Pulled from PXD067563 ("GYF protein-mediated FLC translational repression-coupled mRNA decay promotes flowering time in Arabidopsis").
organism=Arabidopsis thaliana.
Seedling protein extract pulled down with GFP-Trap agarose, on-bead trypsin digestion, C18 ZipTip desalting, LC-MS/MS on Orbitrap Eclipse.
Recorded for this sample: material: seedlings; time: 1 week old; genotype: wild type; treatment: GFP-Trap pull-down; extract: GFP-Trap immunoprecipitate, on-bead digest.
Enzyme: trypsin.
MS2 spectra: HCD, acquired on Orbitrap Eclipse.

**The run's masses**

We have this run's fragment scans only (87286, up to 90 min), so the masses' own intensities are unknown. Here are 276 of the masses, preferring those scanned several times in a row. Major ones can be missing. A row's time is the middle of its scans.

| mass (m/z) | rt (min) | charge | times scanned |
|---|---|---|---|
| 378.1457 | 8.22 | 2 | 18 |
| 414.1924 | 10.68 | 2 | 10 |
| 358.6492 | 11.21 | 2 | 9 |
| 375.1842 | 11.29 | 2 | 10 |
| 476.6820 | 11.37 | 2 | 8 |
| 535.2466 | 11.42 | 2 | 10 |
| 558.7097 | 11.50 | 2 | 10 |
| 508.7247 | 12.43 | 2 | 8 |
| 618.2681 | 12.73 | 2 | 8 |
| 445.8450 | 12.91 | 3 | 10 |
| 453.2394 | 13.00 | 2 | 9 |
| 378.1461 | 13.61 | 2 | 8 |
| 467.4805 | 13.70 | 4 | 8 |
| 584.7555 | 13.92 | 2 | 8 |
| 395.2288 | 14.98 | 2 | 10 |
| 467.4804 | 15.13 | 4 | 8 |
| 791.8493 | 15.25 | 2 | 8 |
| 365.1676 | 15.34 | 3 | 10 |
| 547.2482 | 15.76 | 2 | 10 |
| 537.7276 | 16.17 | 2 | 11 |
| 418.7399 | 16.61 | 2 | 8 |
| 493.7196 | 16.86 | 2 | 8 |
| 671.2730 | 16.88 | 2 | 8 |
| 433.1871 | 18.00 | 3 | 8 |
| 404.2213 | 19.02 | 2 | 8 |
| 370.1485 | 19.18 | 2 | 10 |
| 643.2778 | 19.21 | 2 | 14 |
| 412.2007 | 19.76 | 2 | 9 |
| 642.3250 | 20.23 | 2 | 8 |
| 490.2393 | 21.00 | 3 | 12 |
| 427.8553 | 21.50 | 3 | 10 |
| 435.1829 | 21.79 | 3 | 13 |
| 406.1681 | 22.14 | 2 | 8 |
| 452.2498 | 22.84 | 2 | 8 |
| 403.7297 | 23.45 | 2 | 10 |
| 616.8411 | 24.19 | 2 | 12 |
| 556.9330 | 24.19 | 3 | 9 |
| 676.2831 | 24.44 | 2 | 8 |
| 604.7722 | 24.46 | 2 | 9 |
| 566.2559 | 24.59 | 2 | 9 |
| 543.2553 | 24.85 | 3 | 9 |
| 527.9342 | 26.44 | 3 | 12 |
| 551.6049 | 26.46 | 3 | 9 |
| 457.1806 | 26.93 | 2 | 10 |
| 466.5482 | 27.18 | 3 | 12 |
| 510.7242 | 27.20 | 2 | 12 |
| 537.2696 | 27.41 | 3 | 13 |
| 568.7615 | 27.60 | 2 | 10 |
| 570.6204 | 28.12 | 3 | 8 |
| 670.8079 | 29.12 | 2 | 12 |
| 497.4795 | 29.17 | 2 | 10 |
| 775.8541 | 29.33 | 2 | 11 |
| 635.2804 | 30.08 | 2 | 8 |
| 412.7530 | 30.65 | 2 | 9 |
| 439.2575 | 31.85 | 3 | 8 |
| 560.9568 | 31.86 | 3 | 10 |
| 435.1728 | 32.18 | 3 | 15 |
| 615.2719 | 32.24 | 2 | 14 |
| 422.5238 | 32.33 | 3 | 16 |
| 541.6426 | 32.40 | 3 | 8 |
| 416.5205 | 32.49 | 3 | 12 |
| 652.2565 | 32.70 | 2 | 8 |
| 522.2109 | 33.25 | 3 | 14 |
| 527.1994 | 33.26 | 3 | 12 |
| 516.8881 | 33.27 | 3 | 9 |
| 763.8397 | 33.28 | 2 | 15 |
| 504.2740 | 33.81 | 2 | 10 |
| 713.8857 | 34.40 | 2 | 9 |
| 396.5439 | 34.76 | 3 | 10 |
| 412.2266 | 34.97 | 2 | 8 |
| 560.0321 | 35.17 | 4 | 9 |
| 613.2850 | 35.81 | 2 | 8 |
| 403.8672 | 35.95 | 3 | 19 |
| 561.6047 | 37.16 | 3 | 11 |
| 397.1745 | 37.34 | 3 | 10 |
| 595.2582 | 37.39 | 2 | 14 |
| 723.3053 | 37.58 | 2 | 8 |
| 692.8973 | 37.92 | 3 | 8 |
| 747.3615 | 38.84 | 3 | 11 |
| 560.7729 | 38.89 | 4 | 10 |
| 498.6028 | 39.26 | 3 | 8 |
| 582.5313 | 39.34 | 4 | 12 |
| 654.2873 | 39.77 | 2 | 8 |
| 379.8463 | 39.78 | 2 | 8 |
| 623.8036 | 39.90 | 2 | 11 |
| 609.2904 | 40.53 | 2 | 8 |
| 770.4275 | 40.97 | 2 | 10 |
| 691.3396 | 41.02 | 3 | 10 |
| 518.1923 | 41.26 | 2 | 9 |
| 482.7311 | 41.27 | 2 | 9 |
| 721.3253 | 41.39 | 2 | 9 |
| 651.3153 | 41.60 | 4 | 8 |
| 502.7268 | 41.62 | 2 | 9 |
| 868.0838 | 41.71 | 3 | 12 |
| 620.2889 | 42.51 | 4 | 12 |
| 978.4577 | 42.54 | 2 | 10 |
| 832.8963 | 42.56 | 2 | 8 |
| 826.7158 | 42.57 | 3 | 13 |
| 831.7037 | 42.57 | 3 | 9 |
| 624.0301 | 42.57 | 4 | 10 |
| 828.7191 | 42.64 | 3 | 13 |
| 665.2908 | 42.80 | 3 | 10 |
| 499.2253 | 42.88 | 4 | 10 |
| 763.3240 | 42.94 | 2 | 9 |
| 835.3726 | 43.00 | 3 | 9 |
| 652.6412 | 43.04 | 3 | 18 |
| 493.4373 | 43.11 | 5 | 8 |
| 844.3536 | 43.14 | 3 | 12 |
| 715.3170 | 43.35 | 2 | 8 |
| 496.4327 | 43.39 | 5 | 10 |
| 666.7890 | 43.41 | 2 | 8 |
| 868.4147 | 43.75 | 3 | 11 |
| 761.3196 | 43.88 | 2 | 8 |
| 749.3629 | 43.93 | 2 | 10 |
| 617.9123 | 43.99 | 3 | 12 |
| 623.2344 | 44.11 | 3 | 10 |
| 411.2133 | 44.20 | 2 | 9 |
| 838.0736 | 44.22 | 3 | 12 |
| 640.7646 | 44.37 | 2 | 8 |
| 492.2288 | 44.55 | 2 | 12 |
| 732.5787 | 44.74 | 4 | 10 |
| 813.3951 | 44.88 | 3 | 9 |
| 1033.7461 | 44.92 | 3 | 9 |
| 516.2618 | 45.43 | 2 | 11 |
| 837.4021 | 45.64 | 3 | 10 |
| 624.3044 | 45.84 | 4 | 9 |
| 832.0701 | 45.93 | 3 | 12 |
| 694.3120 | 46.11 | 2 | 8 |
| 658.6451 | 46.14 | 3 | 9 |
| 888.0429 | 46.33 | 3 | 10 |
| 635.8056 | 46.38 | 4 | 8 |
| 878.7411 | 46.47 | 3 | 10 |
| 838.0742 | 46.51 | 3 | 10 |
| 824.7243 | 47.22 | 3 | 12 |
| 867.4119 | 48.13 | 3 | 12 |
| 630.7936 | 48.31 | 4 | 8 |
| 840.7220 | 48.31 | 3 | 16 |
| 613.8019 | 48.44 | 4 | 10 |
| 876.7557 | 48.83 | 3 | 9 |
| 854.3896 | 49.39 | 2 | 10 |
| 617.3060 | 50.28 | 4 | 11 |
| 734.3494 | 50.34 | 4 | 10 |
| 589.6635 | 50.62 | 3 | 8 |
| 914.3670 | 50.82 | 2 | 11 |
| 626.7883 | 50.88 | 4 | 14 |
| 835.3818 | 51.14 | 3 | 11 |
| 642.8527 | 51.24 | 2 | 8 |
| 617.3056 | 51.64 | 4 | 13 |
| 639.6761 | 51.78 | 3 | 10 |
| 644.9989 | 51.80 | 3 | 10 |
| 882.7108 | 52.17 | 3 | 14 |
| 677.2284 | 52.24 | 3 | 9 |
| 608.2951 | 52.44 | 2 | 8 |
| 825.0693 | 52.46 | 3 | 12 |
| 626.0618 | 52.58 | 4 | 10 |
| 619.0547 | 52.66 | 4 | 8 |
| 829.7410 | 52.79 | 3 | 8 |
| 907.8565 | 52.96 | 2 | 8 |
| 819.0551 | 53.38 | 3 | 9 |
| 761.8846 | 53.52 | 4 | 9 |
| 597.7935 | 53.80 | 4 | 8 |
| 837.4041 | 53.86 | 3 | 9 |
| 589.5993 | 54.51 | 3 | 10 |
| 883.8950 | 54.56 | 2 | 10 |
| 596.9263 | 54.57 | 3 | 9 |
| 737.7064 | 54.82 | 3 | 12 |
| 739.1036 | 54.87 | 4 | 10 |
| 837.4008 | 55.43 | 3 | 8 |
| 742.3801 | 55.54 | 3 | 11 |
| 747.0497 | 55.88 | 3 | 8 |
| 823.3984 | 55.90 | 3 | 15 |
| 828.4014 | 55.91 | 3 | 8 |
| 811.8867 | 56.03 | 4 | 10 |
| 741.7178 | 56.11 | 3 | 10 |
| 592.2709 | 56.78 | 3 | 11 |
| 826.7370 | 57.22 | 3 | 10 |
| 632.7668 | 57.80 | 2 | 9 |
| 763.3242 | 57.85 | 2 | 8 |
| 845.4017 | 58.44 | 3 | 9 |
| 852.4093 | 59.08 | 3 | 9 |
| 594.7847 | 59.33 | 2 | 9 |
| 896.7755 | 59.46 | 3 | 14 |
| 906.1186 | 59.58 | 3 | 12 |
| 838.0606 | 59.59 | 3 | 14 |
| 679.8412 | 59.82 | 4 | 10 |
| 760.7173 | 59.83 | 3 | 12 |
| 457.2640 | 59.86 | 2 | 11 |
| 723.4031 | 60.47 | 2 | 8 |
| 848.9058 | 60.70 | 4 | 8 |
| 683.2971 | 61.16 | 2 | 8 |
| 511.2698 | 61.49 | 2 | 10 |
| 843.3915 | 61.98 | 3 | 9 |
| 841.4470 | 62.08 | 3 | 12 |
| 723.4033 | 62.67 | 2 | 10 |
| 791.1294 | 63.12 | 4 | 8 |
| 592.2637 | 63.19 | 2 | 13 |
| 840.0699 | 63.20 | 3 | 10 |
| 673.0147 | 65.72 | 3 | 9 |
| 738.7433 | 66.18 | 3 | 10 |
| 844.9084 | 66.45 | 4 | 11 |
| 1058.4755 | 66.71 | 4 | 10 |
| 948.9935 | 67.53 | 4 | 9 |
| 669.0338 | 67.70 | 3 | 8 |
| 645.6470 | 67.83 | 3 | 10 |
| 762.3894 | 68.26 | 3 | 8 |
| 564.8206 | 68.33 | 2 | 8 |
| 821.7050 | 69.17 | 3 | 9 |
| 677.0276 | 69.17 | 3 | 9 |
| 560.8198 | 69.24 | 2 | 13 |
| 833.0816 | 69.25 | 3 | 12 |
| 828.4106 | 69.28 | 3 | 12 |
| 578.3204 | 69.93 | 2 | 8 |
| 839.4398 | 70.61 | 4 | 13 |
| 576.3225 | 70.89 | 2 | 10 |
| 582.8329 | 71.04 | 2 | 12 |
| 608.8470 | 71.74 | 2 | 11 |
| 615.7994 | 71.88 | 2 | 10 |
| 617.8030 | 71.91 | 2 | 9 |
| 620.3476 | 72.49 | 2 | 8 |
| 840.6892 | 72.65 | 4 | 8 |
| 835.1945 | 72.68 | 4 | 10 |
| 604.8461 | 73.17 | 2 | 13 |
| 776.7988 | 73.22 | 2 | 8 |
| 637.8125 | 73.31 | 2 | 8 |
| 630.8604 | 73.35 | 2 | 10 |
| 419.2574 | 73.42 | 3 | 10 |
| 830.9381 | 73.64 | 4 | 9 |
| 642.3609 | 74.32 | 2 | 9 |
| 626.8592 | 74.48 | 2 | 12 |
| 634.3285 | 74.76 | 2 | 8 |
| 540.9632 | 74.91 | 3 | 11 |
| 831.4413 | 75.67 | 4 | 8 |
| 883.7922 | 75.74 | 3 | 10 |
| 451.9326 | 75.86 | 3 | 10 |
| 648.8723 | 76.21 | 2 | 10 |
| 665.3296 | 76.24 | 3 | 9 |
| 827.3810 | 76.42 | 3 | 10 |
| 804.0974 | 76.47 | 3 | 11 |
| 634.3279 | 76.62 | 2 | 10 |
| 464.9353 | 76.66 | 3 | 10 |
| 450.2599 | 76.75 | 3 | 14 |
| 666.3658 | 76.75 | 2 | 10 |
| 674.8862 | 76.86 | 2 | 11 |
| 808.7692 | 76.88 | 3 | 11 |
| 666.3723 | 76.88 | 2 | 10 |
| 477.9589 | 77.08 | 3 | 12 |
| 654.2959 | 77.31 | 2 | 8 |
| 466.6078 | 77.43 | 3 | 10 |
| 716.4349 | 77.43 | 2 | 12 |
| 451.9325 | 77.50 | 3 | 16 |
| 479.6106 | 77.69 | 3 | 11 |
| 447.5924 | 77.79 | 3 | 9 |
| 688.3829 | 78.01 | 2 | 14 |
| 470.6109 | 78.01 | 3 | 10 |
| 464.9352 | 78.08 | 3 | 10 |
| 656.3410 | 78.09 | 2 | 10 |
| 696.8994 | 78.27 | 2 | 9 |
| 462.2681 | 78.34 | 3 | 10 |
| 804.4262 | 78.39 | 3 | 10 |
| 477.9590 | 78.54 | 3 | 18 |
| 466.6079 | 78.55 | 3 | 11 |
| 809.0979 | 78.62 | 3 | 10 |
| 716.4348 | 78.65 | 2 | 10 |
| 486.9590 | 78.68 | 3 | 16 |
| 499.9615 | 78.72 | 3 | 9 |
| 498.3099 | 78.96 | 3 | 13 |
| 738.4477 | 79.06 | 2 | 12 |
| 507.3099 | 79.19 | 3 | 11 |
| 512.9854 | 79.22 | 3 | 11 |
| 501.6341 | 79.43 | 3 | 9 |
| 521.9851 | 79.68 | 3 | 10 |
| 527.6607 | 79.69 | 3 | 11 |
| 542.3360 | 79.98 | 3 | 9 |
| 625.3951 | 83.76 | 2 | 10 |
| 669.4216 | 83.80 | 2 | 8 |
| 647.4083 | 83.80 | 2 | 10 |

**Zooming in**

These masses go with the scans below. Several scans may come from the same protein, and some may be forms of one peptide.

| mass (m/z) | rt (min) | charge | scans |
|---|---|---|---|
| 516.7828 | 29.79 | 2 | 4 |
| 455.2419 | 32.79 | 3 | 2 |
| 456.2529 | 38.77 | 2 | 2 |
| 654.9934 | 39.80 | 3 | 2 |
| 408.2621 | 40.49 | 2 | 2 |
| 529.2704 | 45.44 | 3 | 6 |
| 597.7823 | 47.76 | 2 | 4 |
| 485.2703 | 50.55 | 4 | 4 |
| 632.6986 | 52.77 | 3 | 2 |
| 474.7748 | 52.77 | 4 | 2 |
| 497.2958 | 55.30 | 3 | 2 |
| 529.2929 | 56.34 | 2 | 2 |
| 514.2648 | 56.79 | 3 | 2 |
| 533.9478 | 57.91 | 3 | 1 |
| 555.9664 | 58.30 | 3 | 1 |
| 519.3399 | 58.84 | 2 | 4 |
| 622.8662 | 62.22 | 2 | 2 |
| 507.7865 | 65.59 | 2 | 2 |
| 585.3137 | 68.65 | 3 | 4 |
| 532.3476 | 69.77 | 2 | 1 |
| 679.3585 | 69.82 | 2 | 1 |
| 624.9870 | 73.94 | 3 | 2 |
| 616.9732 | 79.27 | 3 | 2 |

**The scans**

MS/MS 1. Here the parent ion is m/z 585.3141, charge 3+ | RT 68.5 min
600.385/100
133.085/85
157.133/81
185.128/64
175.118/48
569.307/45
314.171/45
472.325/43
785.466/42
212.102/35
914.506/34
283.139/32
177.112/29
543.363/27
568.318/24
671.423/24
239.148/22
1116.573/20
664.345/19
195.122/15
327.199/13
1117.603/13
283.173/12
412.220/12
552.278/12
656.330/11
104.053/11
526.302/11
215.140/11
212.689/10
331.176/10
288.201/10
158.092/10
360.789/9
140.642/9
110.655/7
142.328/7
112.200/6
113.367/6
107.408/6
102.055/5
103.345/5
Proposed peptide: AIELPNAMENAGAALIR
Match confidence: 0.99
Lower-ranked matches: -
Identified fragments: immonium E (102.06) | immonium M (104.05) | a2 (157.13) | y1-17 (158.09) | y1 (175.12) | b2 (185.13) | int(PN) (212.10) | int(PNA) (283.14) | y2 (288.20) | b3 (314.17) | y4 (472.33) | y5 (543.36) | y6 (600.39) | y13^2+ (664.35) | y7 (671.42) | y8 (785.47) | y9 (914.51) | y11 (1116.57)

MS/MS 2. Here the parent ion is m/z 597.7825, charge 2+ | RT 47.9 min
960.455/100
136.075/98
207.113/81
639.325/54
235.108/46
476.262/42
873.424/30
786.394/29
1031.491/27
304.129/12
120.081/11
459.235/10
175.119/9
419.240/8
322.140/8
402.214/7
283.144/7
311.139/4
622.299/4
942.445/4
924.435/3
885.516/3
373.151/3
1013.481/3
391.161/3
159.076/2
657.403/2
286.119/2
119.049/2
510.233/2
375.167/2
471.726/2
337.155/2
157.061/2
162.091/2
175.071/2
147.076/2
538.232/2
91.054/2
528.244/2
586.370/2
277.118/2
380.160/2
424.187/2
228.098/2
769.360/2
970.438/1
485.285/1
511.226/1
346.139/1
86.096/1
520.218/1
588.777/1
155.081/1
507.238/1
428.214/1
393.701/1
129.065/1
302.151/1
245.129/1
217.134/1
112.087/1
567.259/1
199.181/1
Proposed peptide: YASSFYGPFR
Match confidence: 0.99
Lower-ranked matches: -
Identified fragments: immonium R-17 (112.09) | immonium F (120.08) | immonium Y (136.08) | int(SS-28) (147.08) | int(GP) (155.08) | int(SS-18) (157.06) | int(AS) (159.08) | int(SS) (175.07) | y1 (175.12) | a2 (207.11) | int(PF-28) (217.13) | b2 (235.11) | int(PF) (245.13) | int(FY-28) (283.14) | int(GPF) (302.15) | b3-18 (304.13) | int(FY) (311.14) | b3 (322.14) | b4-18 (391.16) | y6^2+ (393.70) | y3-17 (402.21) | y3 (419.24) | y7-18^2+ (428.21) | y4-17 (459.24) | y8-18^2+ (471.73) | y4 (476.26) | b5-18 (538.23) | precursor-18^2+ (588.78) | y5-17 (622.30) | y5 (639.33) | y6-17 (769.36) | y6 (786.39) | y7 (873.42) | y8-18 (942.45) | y8 (960.46) | y9-18 (1013.48) | y9 (1031.49)

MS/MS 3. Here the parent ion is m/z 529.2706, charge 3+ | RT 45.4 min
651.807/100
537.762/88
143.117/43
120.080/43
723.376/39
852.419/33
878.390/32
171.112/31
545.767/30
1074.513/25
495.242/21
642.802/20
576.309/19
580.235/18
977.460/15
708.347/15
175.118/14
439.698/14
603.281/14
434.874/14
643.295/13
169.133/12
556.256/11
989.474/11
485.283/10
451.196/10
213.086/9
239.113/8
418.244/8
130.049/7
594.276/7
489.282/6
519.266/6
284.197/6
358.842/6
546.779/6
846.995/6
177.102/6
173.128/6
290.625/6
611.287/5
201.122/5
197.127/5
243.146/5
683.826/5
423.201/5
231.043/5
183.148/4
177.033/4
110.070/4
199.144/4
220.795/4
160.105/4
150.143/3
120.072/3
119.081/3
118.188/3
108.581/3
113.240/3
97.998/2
Proposed peptide: GLLPDTHEFSATAAR
Match confidence: 0.99
Lower-ranked matches: -
Identified fragments: immonium H (110.07) | immonium F (120.08) | a2 (143.12) | b2 (171.11) | y1 (175.12) | int(PD) (213.09) | int(TH) (239.11) | b3 (284.20) | y4 (418.24) | y12^3+ (434.87) | int(PDTH) (451.20) | y5 (489.28) | y9^2+ (495.24) | y10^2+ (545.77) | y6 (576.31) | int(PDTHE) (580.24) | y11-18^2+ (594.28) | y11^2+ (603.28) | y12-18^2+ (642.80) | y12-17^2+ (643.30) | y12^2+ (651.81) | y13^2+ (708.35) | y7 (723.38) | y8 (852.42) | y9 (989.47)

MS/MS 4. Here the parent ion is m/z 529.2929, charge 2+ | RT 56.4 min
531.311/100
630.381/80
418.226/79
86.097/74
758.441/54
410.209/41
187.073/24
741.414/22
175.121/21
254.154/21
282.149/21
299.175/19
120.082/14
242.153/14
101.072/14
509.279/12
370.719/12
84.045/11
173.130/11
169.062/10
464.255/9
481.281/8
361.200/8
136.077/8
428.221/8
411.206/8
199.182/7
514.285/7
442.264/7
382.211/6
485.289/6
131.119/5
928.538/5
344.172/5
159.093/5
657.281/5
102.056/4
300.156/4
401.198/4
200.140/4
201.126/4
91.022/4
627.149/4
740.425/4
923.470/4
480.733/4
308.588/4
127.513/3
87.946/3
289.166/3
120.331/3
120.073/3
Proposed peptide: EGLQVLGWR
Match confidence: 0.99
Lower-ranked matches: -
Identified fragments: immonium E-18 (84.05) | immonium L/I (86.10) | immonium Q (101.07) | a1 (102.06) | immonium W (159.09) | b2-18 (169.06) | y1 (175.12) | b2 (187.07) | int(LQ) (242.15) | b3-18 (282.15) | int(GLQ) (299.18) | b3 (300.16) | y2-17 (344.17) | y2 (361.20) | y3-17 (401.20) | b4-18 (410.21) | y3 (418.23) | b4 (428.22) | b5-18 (509.28) | y4-17 (514.29) | y4 (531.31) | y5 (630.38) | y6-17 (741.41) | y6 (758.44) | y8 (928.54)

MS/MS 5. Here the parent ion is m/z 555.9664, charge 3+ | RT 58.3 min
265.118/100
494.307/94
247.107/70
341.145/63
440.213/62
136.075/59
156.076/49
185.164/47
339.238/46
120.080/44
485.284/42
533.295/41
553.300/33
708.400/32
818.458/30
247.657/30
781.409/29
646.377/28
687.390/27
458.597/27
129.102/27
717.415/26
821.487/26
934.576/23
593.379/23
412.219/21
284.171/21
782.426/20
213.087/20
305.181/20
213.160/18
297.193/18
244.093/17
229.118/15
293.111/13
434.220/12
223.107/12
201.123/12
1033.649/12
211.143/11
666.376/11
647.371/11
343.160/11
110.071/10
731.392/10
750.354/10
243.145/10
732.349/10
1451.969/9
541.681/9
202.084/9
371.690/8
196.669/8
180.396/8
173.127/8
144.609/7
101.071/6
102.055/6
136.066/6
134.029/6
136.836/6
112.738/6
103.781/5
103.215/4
Proposed peptide: EYPDQVILDVPLKH
Match confidence: 0.99
Lower-ranked matches: -
Identified fragments: immonium Q (101.07) | a1 (102.06) | immonium H (110.07) | immonium Y (136.08) | y1 (156.08) | y4^2+ (247.66) | a2 (265.12) | y2 (284.17) | b2 (293.11) | y5^2+ (297.19) | int(PLK) (339.24) | int(PDQ) (341.15) | int(DQV) (343.16) | int(PDQV) (440.21) | y12^3+ (458.60) | y4 (494.31) | int(PDQVI) (553.30) | y5 (593.38) | y12^2+ (687.39) | y6 (708.40) | y7 (821.49) | y8 (934.58) | y9 (1033.65)

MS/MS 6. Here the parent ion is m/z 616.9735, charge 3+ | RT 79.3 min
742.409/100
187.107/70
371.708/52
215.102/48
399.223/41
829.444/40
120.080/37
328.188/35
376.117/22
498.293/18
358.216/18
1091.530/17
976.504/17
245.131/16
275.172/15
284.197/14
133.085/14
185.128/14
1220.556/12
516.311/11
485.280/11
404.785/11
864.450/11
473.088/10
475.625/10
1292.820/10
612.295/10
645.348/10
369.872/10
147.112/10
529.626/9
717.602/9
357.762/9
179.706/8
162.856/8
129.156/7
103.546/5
Proposed peptide: DVLAVMEDFSPEQLGAK
Match confidence: 0.99
Lower-ranked matches: -
Identified fragments: immonium F (120.08) | y1 (147.11) | int(LA) (185.13) | a2 (187.11) | b2 (215.10) | y3 (275.17) | int(VLA) (284.20) | b3 (328.19) | y7^2+ (371.71) | int(MED) (376.12) | b4 (399.22) | b5 (498.29) | y5 (516.31) | y6 (645.35) | y7 (742.41) | y8 (829.44) | y9 (976.50) | y10 (1091.53) | y11 (1220.56)

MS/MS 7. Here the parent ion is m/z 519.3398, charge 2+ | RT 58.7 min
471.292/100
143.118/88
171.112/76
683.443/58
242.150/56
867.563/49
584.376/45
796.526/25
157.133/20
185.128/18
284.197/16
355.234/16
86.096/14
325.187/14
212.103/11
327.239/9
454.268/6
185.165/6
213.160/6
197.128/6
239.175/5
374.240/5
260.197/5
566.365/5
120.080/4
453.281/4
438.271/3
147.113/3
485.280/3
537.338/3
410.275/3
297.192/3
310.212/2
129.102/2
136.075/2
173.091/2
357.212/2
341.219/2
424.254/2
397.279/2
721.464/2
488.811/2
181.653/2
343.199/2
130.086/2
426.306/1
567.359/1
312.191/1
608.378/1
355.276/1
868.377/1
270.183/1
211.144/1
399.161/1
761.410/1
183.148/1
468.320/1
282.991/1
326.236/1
Proposed peptide: AVALVLPNLK
Match confidence: 0.99
Lower-ranked matches: -
Identified fragments: immonium L/I (86.10) | y1-18 (129.10) | y1-17 (130.09) | a2 (143.12) | y1 (147.11) | int(AL-28) (157.13) | b2 (171.11) | int(LP-28) (183.15) | int(AL) (185.13) | int(LV-28) (185.17) | int(LP) (211.14) | int(PN) (212.10) | int(LV) (213.16) | b3 (242.15) | y2 (260.20) | int(VAL) (284.20) | int(VLP) (310.21) | int(LPN) (325.19) | a4 (327.24) | b4 (355.23) | y3-17 (357.21) | y3 (374.24) | int(ALVL) (397.28) | int(VLPN) (424.25) | int(LPNL) (438.27) | y4-18 (453.28) | y4-17 (454.27) | y4 (471.29) | y5 (584.38) | y6 (683.44) | y7 (796.53) | y8 (867.56)

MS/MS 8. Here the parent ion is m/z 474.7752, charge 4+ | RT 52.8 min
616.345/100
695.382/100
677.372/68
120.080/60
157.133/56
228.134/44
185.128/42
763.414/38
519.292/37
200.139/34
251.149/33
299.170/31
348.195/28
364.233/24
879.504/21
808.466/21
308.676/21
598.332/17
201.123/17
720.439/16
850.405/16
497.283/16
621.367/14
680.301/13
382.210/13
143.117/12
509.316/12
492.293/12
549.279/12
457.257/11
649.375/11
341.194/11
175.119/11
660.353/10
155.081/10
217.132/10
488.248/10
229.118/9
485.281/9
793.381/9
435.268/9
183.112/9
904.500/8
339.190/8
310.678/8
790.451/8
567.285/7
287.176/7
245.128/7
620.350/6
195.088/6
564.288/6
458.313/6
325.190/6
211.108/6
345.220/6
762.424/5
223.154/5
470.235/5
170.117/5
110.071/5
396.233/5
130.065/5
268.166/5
Proposed peptide: LHLAGQGINLALPTGVGHK
Match confidence: 0.99
Lower-ranked matches: -
Identified fragments: immonium H (110.07) | a2 (223.15) | b2 (251.15) | int(QGI) (299.17) | b6^2+ (310.68) | b7^2+ (339.19) | y3 (341.19) | y7^2+ (348.20) | b3 (364.23) | b4 (435.27) | b5 (492.29) | y5 (497.28) | int(PTGVGH) (549.28) | y6 (598.33) | b6 (620.35) | a7 (649.38) | b7-17 (660.35) | b7 (677.37) | y7 (695.38) | b8 (790.45) | y8 (808.47) | y9 (879.50) | b9 (904.50)

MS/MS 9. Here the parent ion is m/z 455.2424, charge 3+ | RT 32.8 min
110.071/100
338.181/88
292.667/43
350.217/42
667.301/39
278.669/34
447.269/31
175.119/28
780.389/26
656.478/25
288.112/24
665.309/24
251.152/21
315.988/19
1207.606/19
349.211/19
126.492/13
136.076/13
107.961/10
Proposed peptide: HLVPHLVDDYR
Match confidence: 0.99
Lower-ranked matches: -
Identified fragments: immonium H (110.07) | immonium Y (136.08) | y1 (175.12) | b2 (251.15) | b5^2+ (292.67) | y2 (338.18) | b6^2+ (349.21) | b3 (350.22) | b4 (447.27) | y5 (667.30) | y6 (780.39)

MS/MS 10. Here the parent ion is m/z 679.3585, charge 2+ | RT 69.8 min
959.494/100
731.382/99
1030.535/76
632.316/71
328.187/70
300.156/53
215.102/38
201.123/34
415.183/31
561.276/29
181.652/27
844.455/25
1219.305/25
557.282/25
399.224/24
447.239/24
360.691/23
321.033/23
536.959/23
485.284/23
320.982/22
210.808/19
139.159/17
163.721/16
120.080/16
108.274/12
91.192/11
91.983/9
Proposed peptide: VDLADIVANNWK
Match confidence: 0.99
Lower-ranked matches: -
Identified fragments: b2 (215.10) | int(DLA) (300.16) | b3 (328.19) | b4 (399.22) | int(DLAD) (415.18) | y3 (447.24) | y4 (561.28) | y5 (632.32) | y6 (731.38) | y7 (844.46) | y8 (959.49) | y9 (1030.54)

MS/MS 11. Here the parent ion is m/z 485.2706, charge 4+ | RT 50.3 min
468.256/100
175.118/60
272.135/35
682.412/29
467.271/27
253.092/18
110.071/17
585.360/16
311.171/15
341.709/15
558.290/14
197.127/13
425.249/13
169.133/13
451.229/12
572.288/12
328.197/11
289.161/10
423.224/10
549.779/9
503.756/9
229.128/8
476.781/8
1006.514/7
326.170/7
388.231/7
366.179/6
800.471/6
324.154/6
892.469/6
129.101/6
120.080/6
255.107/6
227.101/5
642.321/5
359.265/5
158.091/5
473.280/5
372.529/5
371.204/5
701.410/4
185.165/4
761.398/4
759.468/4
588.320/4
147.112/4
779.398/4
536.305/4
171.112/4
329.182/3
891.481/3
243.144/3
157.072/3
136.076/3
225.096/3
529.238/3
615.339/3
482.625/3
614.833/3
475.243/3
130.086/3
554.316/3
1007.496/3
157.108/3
Proposed peptide: DHIYLHLNHLPPEVLK
Match confidence: 0.99
Lower-ranked matches: -
Identified fragments: immonium H (110.07) | y1-18 (129.10) | y1-17 (130.09) | immonium Y (136.08) | y1 (147.11) | a2 (225.10) | b2 (253.09) | int(PPE) (324.15) | int(PEV) (326.17) | y6^2+ (341.71) | y3 (359.27) | b3 (366.18) | int(PPEV) (423.22) | b8^2+ (503.76) | b4 (529.24) | int(PPEVL) (536.31) | b9^2+ (572.29) | y5 (585.36) | b5 (642.32) | y6 (682.41) | b7 (892.47) | b8 (1006.51)

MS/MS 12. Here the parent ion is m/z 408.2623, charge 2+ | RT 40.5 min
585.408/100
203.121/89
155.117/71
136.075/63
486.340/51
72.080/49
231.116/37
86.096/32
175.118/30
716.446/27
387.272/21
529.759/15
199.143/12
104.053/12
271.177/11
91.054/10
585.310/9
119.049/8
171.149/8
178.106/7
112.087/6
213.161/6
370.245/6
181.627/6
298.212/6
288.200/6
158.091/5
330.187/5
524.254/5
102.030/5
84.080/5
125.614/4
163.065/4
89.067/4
Proposed peptide: VMVVVIR
Match confidence: 0.99
Lower-ranked matches: -
Identified fragments: immonium V (72.08) | immonium L/I (86.10) | immonium M (104.05) | immonium R-17 (112.09) | y1-17 (158.09) | int(VV-28) (171.15) | y1 (175.12) | int(VV) (199.14) | a2 (203.12) | int(VI) (213.16) | b2 (231.12) | y2-17 (271.18) | y2 (288.20) | int(VVV) (298.21) | b3 (330.19) | y3-17 (370.25) | y3 (387.27) | y4 (486.34) | y5 (585.41) | y6 (716.45)

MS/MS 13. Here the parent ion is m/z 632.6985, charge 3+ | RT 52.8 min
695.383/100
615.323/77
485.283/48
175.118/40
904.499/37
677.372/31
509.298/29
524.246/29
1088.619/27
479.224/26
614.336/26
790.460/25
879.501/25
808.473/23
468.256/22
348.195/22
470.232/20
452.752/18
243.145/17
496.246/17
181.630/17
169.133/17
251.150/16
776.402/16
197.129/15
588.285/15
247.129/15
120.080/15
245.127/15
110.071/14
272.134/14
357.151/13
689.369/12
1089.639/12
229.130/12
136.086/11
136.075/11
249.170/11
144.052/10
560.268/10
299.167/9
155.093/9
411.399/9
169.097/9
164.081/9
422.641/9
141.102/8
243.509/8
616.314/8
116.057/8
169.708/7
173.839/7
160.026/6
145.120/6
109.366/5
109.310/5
Same neutral mass as scan 8, in a different charge state and at about the same time. Shared peaks include scan 8's b2, b7, b8, b9, y7, y7^2+, y8 and y9.
Proposed peptide: LHLAGQGINLALPTGVGHK
Match confidence: 0.90
Lower-ranked matches: -
Identified fragments: immonium H (110.07) | b2 (251.15) | y7^2+ (348.20) | b9^2+ (452.75) | b10^2+ (509.30) | b7 (677.37) | y7 (695.38) | b8 (790.46) | y8 (808.47) | y9 (879.50) | b9 (904.50) | b11 (1088.62)

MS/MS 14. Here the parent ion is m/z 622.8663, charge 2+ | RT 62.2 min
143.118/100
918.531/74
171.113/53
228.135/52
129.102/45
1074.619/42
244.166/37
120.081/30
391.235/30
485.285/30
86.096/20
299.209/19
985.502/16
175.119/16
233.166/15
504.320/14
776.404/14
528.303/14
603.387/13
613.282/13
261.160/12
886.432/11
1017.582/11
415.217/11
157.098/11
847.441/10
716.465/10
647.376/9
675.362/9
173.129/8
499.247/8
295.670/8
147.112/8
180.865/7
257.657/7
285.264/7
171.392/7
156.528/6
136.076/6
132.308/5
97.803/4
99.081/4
Proposed peptide: AVGVN[Deamidated]SIVLFPK
Match confidence: 0.95
Lower-ranked matches: -
Identified fragments: immonium L/I (86.10) | immonium F (120.08) | y1-18 (129.10) | a2 (143.12) | y1 (147.11) | int(VG) (157.10) | b2 (171.11) | b3 (228.14) | int(LF-28) (233.17) | y2 (244.17) | int(LF) (261.16) | y3 (391.24) | int(VN[Deamidated]SI) (415.22) | y4 (504.32) | y5 (603.39) | y6 (716.47) | y8 (918.53) | y10 (1074.62)

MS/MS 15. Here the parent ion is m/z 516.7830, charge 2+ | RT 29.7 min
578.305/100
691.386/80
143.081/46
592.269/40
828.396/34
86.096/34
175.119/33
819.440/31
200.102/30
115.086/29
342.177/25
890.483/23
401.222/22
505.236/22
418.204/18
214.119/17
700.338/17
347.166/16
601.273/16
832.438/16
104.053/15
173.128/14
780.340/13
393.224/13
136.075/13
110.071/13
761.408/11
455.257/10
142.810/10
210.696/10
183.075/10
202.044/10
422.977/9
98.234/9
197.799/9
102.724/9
Proposed peptide: AAAQIGQAFR
Match confidence: 0.99
Lower-ranked matches: -
Identified fragments: immonium L/I (86.10) | a2 (115.09) | b2 (143.08) | y1 (175.12) | int(AQ) (200.10) | b3 (214.12) | b4 (342.18) | y3 (393.22) | b5 (455.26) | y5 (578.31) | y6 (691.39) | y7 (819.44) | y8 (890.48)

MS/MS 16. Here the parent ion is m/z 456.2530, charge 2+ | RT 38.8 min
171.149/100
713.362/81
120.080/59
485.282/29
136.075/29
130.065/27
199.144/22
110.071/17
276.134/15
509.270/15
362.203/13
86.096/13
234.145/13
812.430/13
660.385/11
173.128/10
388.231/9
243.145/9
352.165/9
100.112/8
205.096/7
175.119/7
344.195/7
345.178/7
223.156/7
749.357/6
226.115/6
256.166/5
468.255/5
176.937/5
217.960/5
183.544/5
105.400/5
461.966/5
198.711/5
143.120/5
Proposed peptide: VVGFFQSK
Match confidence: 0.99
Lower-ranked matches: -
Identified fragments: immonium F (120.08) | a2 (171.15) | b2 (199.14) | int(GF) (205.10) | y2 (234.15) | b3 (256.17) | int(FQ) (276.13) | y3-18 (344.20) | y3-17 (345.18) | int(GFF) (352.17) | y3 (362.20) | y4 (509.27) | y6 (713.36) | y7 (812.43)

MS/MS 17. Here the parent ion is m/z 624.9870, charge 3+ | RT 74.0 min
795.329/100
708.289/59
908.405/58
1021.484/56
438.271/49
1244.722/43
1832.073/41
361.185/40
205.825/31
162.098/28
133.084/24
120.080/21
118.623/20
Proposed peptide: NAAGTPLVQILSMSEGER
Match confidence: 0.90
Lower-ranked matches: -
Identified fragments: y3 (361.19) | y6 (708.29) | y7 (795.33) | y8 (908.41) | y9 (1021.48)

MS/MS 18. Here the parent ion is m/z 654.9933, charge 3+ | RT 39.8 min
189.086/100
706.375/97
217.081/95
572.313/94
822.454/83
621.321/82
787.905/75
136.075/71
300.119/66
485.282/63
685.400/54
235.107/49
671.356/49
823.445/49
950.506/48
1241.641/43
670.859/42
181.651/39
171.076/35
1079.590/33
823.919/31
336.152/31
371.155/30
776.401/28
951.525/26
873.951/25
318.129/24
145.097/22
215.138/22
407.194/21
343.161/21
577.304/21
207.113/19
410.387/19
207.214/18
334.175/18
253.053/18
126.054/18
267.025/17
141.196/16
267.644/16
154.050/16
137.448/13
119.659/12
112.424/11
Proposed peptide: SETAYAVYQQHLSNRPV
Match confidence: 0.99
Lower-ranked matches: -
Identified fragments: immonium Y (136.08) | a2 (189.09) | int(AY-28) (207.11) | y2 (215.14) | b2 (217.08) | int(AY) (235.11) | b3-18 (300.12) | b3 (318.13) | int(YAV) (334.18) | int(TAY) (336.15) | b4-18 (371.16) | int(TAYA) (407.19) | y4 (485.28) | y5 (572.31) | y10^2+ (621.32) | y11^2+ (670.86) | y11^2+ 13C (671.36) | y6 (685.40) | y12^2+ (706.38) | y13^2+ (787.91) | y7 (822.45) | y15^2+ (873.95) | y8 (950.51) | y10 (1241.64)

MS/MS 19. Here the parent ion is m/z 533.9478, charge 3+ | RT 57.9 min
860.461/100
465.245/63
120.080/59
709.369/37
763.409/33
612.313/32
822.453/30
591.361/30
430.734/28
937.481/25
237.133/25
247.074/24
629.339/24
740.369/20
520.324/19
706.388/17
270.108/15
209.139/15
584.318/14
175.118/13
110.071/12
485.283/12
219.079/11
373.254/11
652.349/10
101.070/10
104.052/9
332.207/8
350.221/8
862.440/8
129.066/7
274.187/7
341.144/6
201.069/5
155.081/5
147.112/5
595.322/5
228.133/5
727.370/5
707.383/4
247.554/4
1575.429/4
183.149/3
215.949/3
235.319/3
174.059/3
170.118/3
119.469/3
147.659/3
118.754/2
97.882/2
Proposed peptide: HVLDFQPGDAFVVR
Match confidence: 0.99
Lower-ranked matches: -
Identified fragments: immonium Q (101.07) | immonium H (110.07) | immonium F (120.08) | int(PG) (155.08) | y1 (175.12) | a2 (209.14) | b2 (237.13) | int(PGD) (270.11) | y2 (274.19) | b3-18 (332.21) | int(PGDA) (341.14) | b3 (350.22) | y3 (373.25) | y8^2+ (430.73) | b4 (465.25) | y4 (520.32) | a5 (584.32) | y5 (591.36) | b5 (612.31) | y6 (706.39) | b6 (740.37) | y7 (763.41) | y8 (860.46)

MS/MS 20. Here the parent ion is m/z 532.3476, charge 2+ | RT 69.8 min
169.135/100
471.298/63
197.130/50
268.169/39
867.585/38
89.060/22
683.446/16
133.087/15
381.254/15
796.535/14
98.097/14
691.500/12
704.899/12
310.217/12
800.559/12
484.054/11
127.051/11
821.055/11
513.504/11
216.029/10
Proposed peptide: [Delta:H(2)C(2)]-AVALVLPNLK
Match confidence: 0.40
Lower-ranked matches: -
Identified fragments: a2 (169.14) | b2 (197.13) | b3 (268.17) | int(VLP) (310.22) | b4 (381.25) | y4 (471.30) | y6 (683.45) | y7 (796.54) | y8 (867.59)

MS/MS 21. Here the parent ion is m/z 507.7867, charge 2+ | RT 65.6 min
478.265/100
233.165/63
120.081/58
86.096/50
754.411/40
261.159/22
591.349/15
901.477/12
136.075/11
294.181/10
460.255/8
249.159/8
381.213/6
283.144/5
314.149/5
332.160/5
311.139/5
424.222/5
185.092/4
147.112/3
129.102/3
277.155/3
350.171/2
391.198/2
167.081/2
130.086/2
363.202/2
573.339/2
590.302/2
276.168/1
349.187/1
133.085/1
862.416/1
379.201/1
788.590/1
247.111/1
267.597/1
Proposed peptide: LFYIPSFK
Match confidence: 0.99
Lower-ranked matches: -
Identified fragments: immonium L/I (86.10) | immonium F (120.08) | y1-18 (129.10) | y1-17 (130.09) | immonium Y (136.08) | y1 (147.11) | int(PS-18) (167.08) | int(PS) (185.09) | a2 (233.17) | b2 (261.16) | y2-18 (276.17) | y2-17 (277.16) | int(FY-28) (283.14) | y2 (294.18) | int(FY) (311.14) | int(PSF-18) (314.15) | int(PSF) (332.16) | y3-18 (363.20) | y3 (381.21) | b3 (424.22) | y4-18 (460.26) | y4 (478.27) | y5-18 (573.34) | y5 (591.35) | y6 (754.41) | y7 (901.48)

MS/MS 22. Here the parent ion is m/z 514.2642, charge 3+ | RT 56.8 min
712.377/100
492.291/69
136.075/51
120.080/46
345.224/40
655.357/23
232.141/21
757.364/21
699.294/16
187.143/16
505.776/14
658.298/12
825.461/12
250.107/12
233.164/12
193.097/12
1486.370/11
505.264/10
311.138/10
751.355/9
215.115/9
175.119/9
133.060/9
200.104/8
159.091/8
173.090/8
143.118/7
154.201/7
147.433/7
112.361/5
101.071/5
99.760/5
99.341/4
Proposed peptide: GTVNNETLGYFIGR
Match confidence: 0.99
Lower-ranked matches: -
Identified fragments: immonium F (120.08) | immonium Y (136.08) | y1 (175.12) | y2-17 (215.12) | y2 (232.14) | int(YF) (311.14) | y3 (345.22) | y4 (492.29) | y5 (655.36) | b7-17 (699.29) | y6 (712.38) | y7 (825.46)

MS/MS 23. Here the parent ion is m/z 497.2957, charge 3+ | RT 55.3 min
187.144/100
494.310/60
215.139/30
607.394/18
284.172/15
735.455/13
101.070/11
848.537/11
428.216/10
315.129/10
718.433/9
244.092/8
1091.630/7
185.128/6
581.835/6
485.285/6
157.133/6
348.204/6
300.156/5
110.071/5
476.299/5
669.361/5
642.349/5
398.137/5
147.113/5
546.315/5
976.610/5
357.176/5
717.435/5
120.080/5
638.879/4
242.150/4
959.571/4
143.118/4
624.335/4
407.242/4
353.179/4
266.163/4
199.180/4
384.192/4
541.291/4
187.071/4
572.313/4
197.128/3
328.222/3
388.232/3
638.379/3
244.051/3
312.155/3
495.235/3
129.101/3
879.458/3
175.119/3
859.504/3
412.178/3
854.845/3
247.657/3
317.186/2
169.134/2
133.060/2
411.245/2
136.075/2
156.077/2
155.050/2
Proposed peptide: TLIADQLQIPLHK
Match confidence: 0.99
Lower-ranked matches: -
Identified fragments: immonium Q (101.07) | immonium H (110.07) | y1-18 (129.10) | y1 (147.11) | int(IA-28) (157.13) | int(IA) (185.13) | int(AD) (187.07) | a2 (187.14) | b2-18 (197.13) | b2 (215.14) | int(QL) (242.15) | int(DQ) (244.09) | y4^2+ (247.66) | y2-18 (266.16) | y2 (284.17) | int(IAD) (300.16) | int(ADQ) (315.13) | b3 (328.22) | int(PLH) (348.20) | int(DQL) (357.18) | int(IADQ) (428.22) | y4-18 (476.30) | y4 (494.31) | y9^2+ (546.32) | y10^2+ (581.84) | y5 (607.39) | b6-18 (624.34) | y11^2+ (638.38) | y11^2+ 13C (638.88) | b6 (642.35) | y6-17 (718.43) | y6 (735.46) | y7 (848.54) | y8-17 (959.57) | y8 (976.61) | y9 (1091.63)

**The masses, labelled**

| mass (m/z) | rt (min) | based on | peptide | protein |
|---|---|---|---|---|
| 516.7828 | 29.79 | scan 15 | AAAQIGQAFR | At1g29880 |
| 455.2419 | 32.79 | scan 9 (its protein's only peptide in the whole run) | HLVPHLVDDYR | KAI2 (rests on one peptide) |
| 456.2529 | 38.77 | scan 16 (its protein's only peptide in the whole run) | VVGFFQSK | CHI3 (rests on one peptide) |
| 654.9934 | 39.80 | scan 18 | SETAYAVYQQHLSNRPV | GLU1 |
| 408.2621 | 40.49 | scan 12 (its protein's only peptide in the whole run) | VMVVVIR | Impact N-terminal domain-containing protein (Q8LDU2) (rests on one peptide) |
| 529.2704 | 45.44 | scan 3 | GLLPDTHEFSATAAR | HACL |
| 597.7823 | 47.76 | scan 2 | YASSFYGPFR | HEMB1 |
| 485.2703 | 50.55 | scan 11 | DHIYLHLNHLPPEVLK | SDH1-1 |
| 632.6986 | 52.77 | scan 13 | LHLAGQGINLALPTGVGHK | BON2 |
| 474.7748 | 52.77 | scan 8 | LHLAGQGINLALPTGVGHK | BON2 |
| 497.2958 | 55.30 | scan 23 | TLIADQLQIPLHK | At2g47970 |
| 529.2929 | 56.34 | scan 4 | EGLQVLGWR | GLU1 |
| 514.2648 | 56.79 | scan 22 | GTVNNETLGYFIGR | At1g29880 |
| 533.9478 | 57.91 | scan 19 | HVLDFQPGDAFVVR | BCA1 |
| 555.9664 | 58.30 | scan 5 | EYPDQVILDVPLKH | At2g24580 |
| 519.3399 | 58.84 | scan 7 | AVALVLPNLK | GAPA1 (or a close relative) |
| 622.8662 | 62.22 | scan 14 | AVGVN[Deamidated]SIVLFPK | HEMB1 |
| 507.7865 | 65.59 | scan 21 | LFYIPSFK | At1g29880 |
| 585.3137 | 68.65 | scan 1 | AIELPNAMENAGAALIR | CPN60A1 |
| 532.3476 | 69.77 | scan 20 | [Delta:H(2)C(2)]-AVALVLPNLK (only a guess) | GAPA1 (or a close relative), if the peptide is right |
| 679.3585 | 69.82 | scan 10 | VDLADIVANNWK | GAPA1 (or a close relative) |
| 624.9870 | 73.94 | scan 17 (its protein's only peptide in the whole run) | NAAGTPLVQILSMSEGER | GYRA (rests on one peptide) |
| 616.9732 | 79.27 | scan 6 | DVLAVMEDFSPEQLGAK | At1g29880 |

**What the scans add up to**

- Scans 2 and 14: 2 peptides of Delta-aminolevulinic acid dehydratase 1, chloroplastic (HEMB1, Q9SFH9). These scans cover residues 170-181 and 299-308 of its 430 residues.
- Scans 4 and 18: 2 peptides of Ferredoxin-dependent glutamate synthase 1, chloroplastic/mitochondrial (GLU1, Q9ZNZ7). These scans cover residues 205-213 and 924-940 of its 1622 residues.
- Scans 6, 15, 21 and 22: 4 peptides of Glycine--tRNA ligase, mitochondrial 1 (At1g29880, O23627). These scans cover residues 128-135, 238-254, 319-328 and 396-409 of its 729 residues.
- Scans 7 and 10: 2 peptides of Glyceraldehyde-3-phosphate dehydrogenase GAPA1, chloroplastic (GAPA1, P25856). These scans cover residues 276-285 and 385-396 of its 396 residues. Each could also come from a close relative. Scan 20 may belong here too.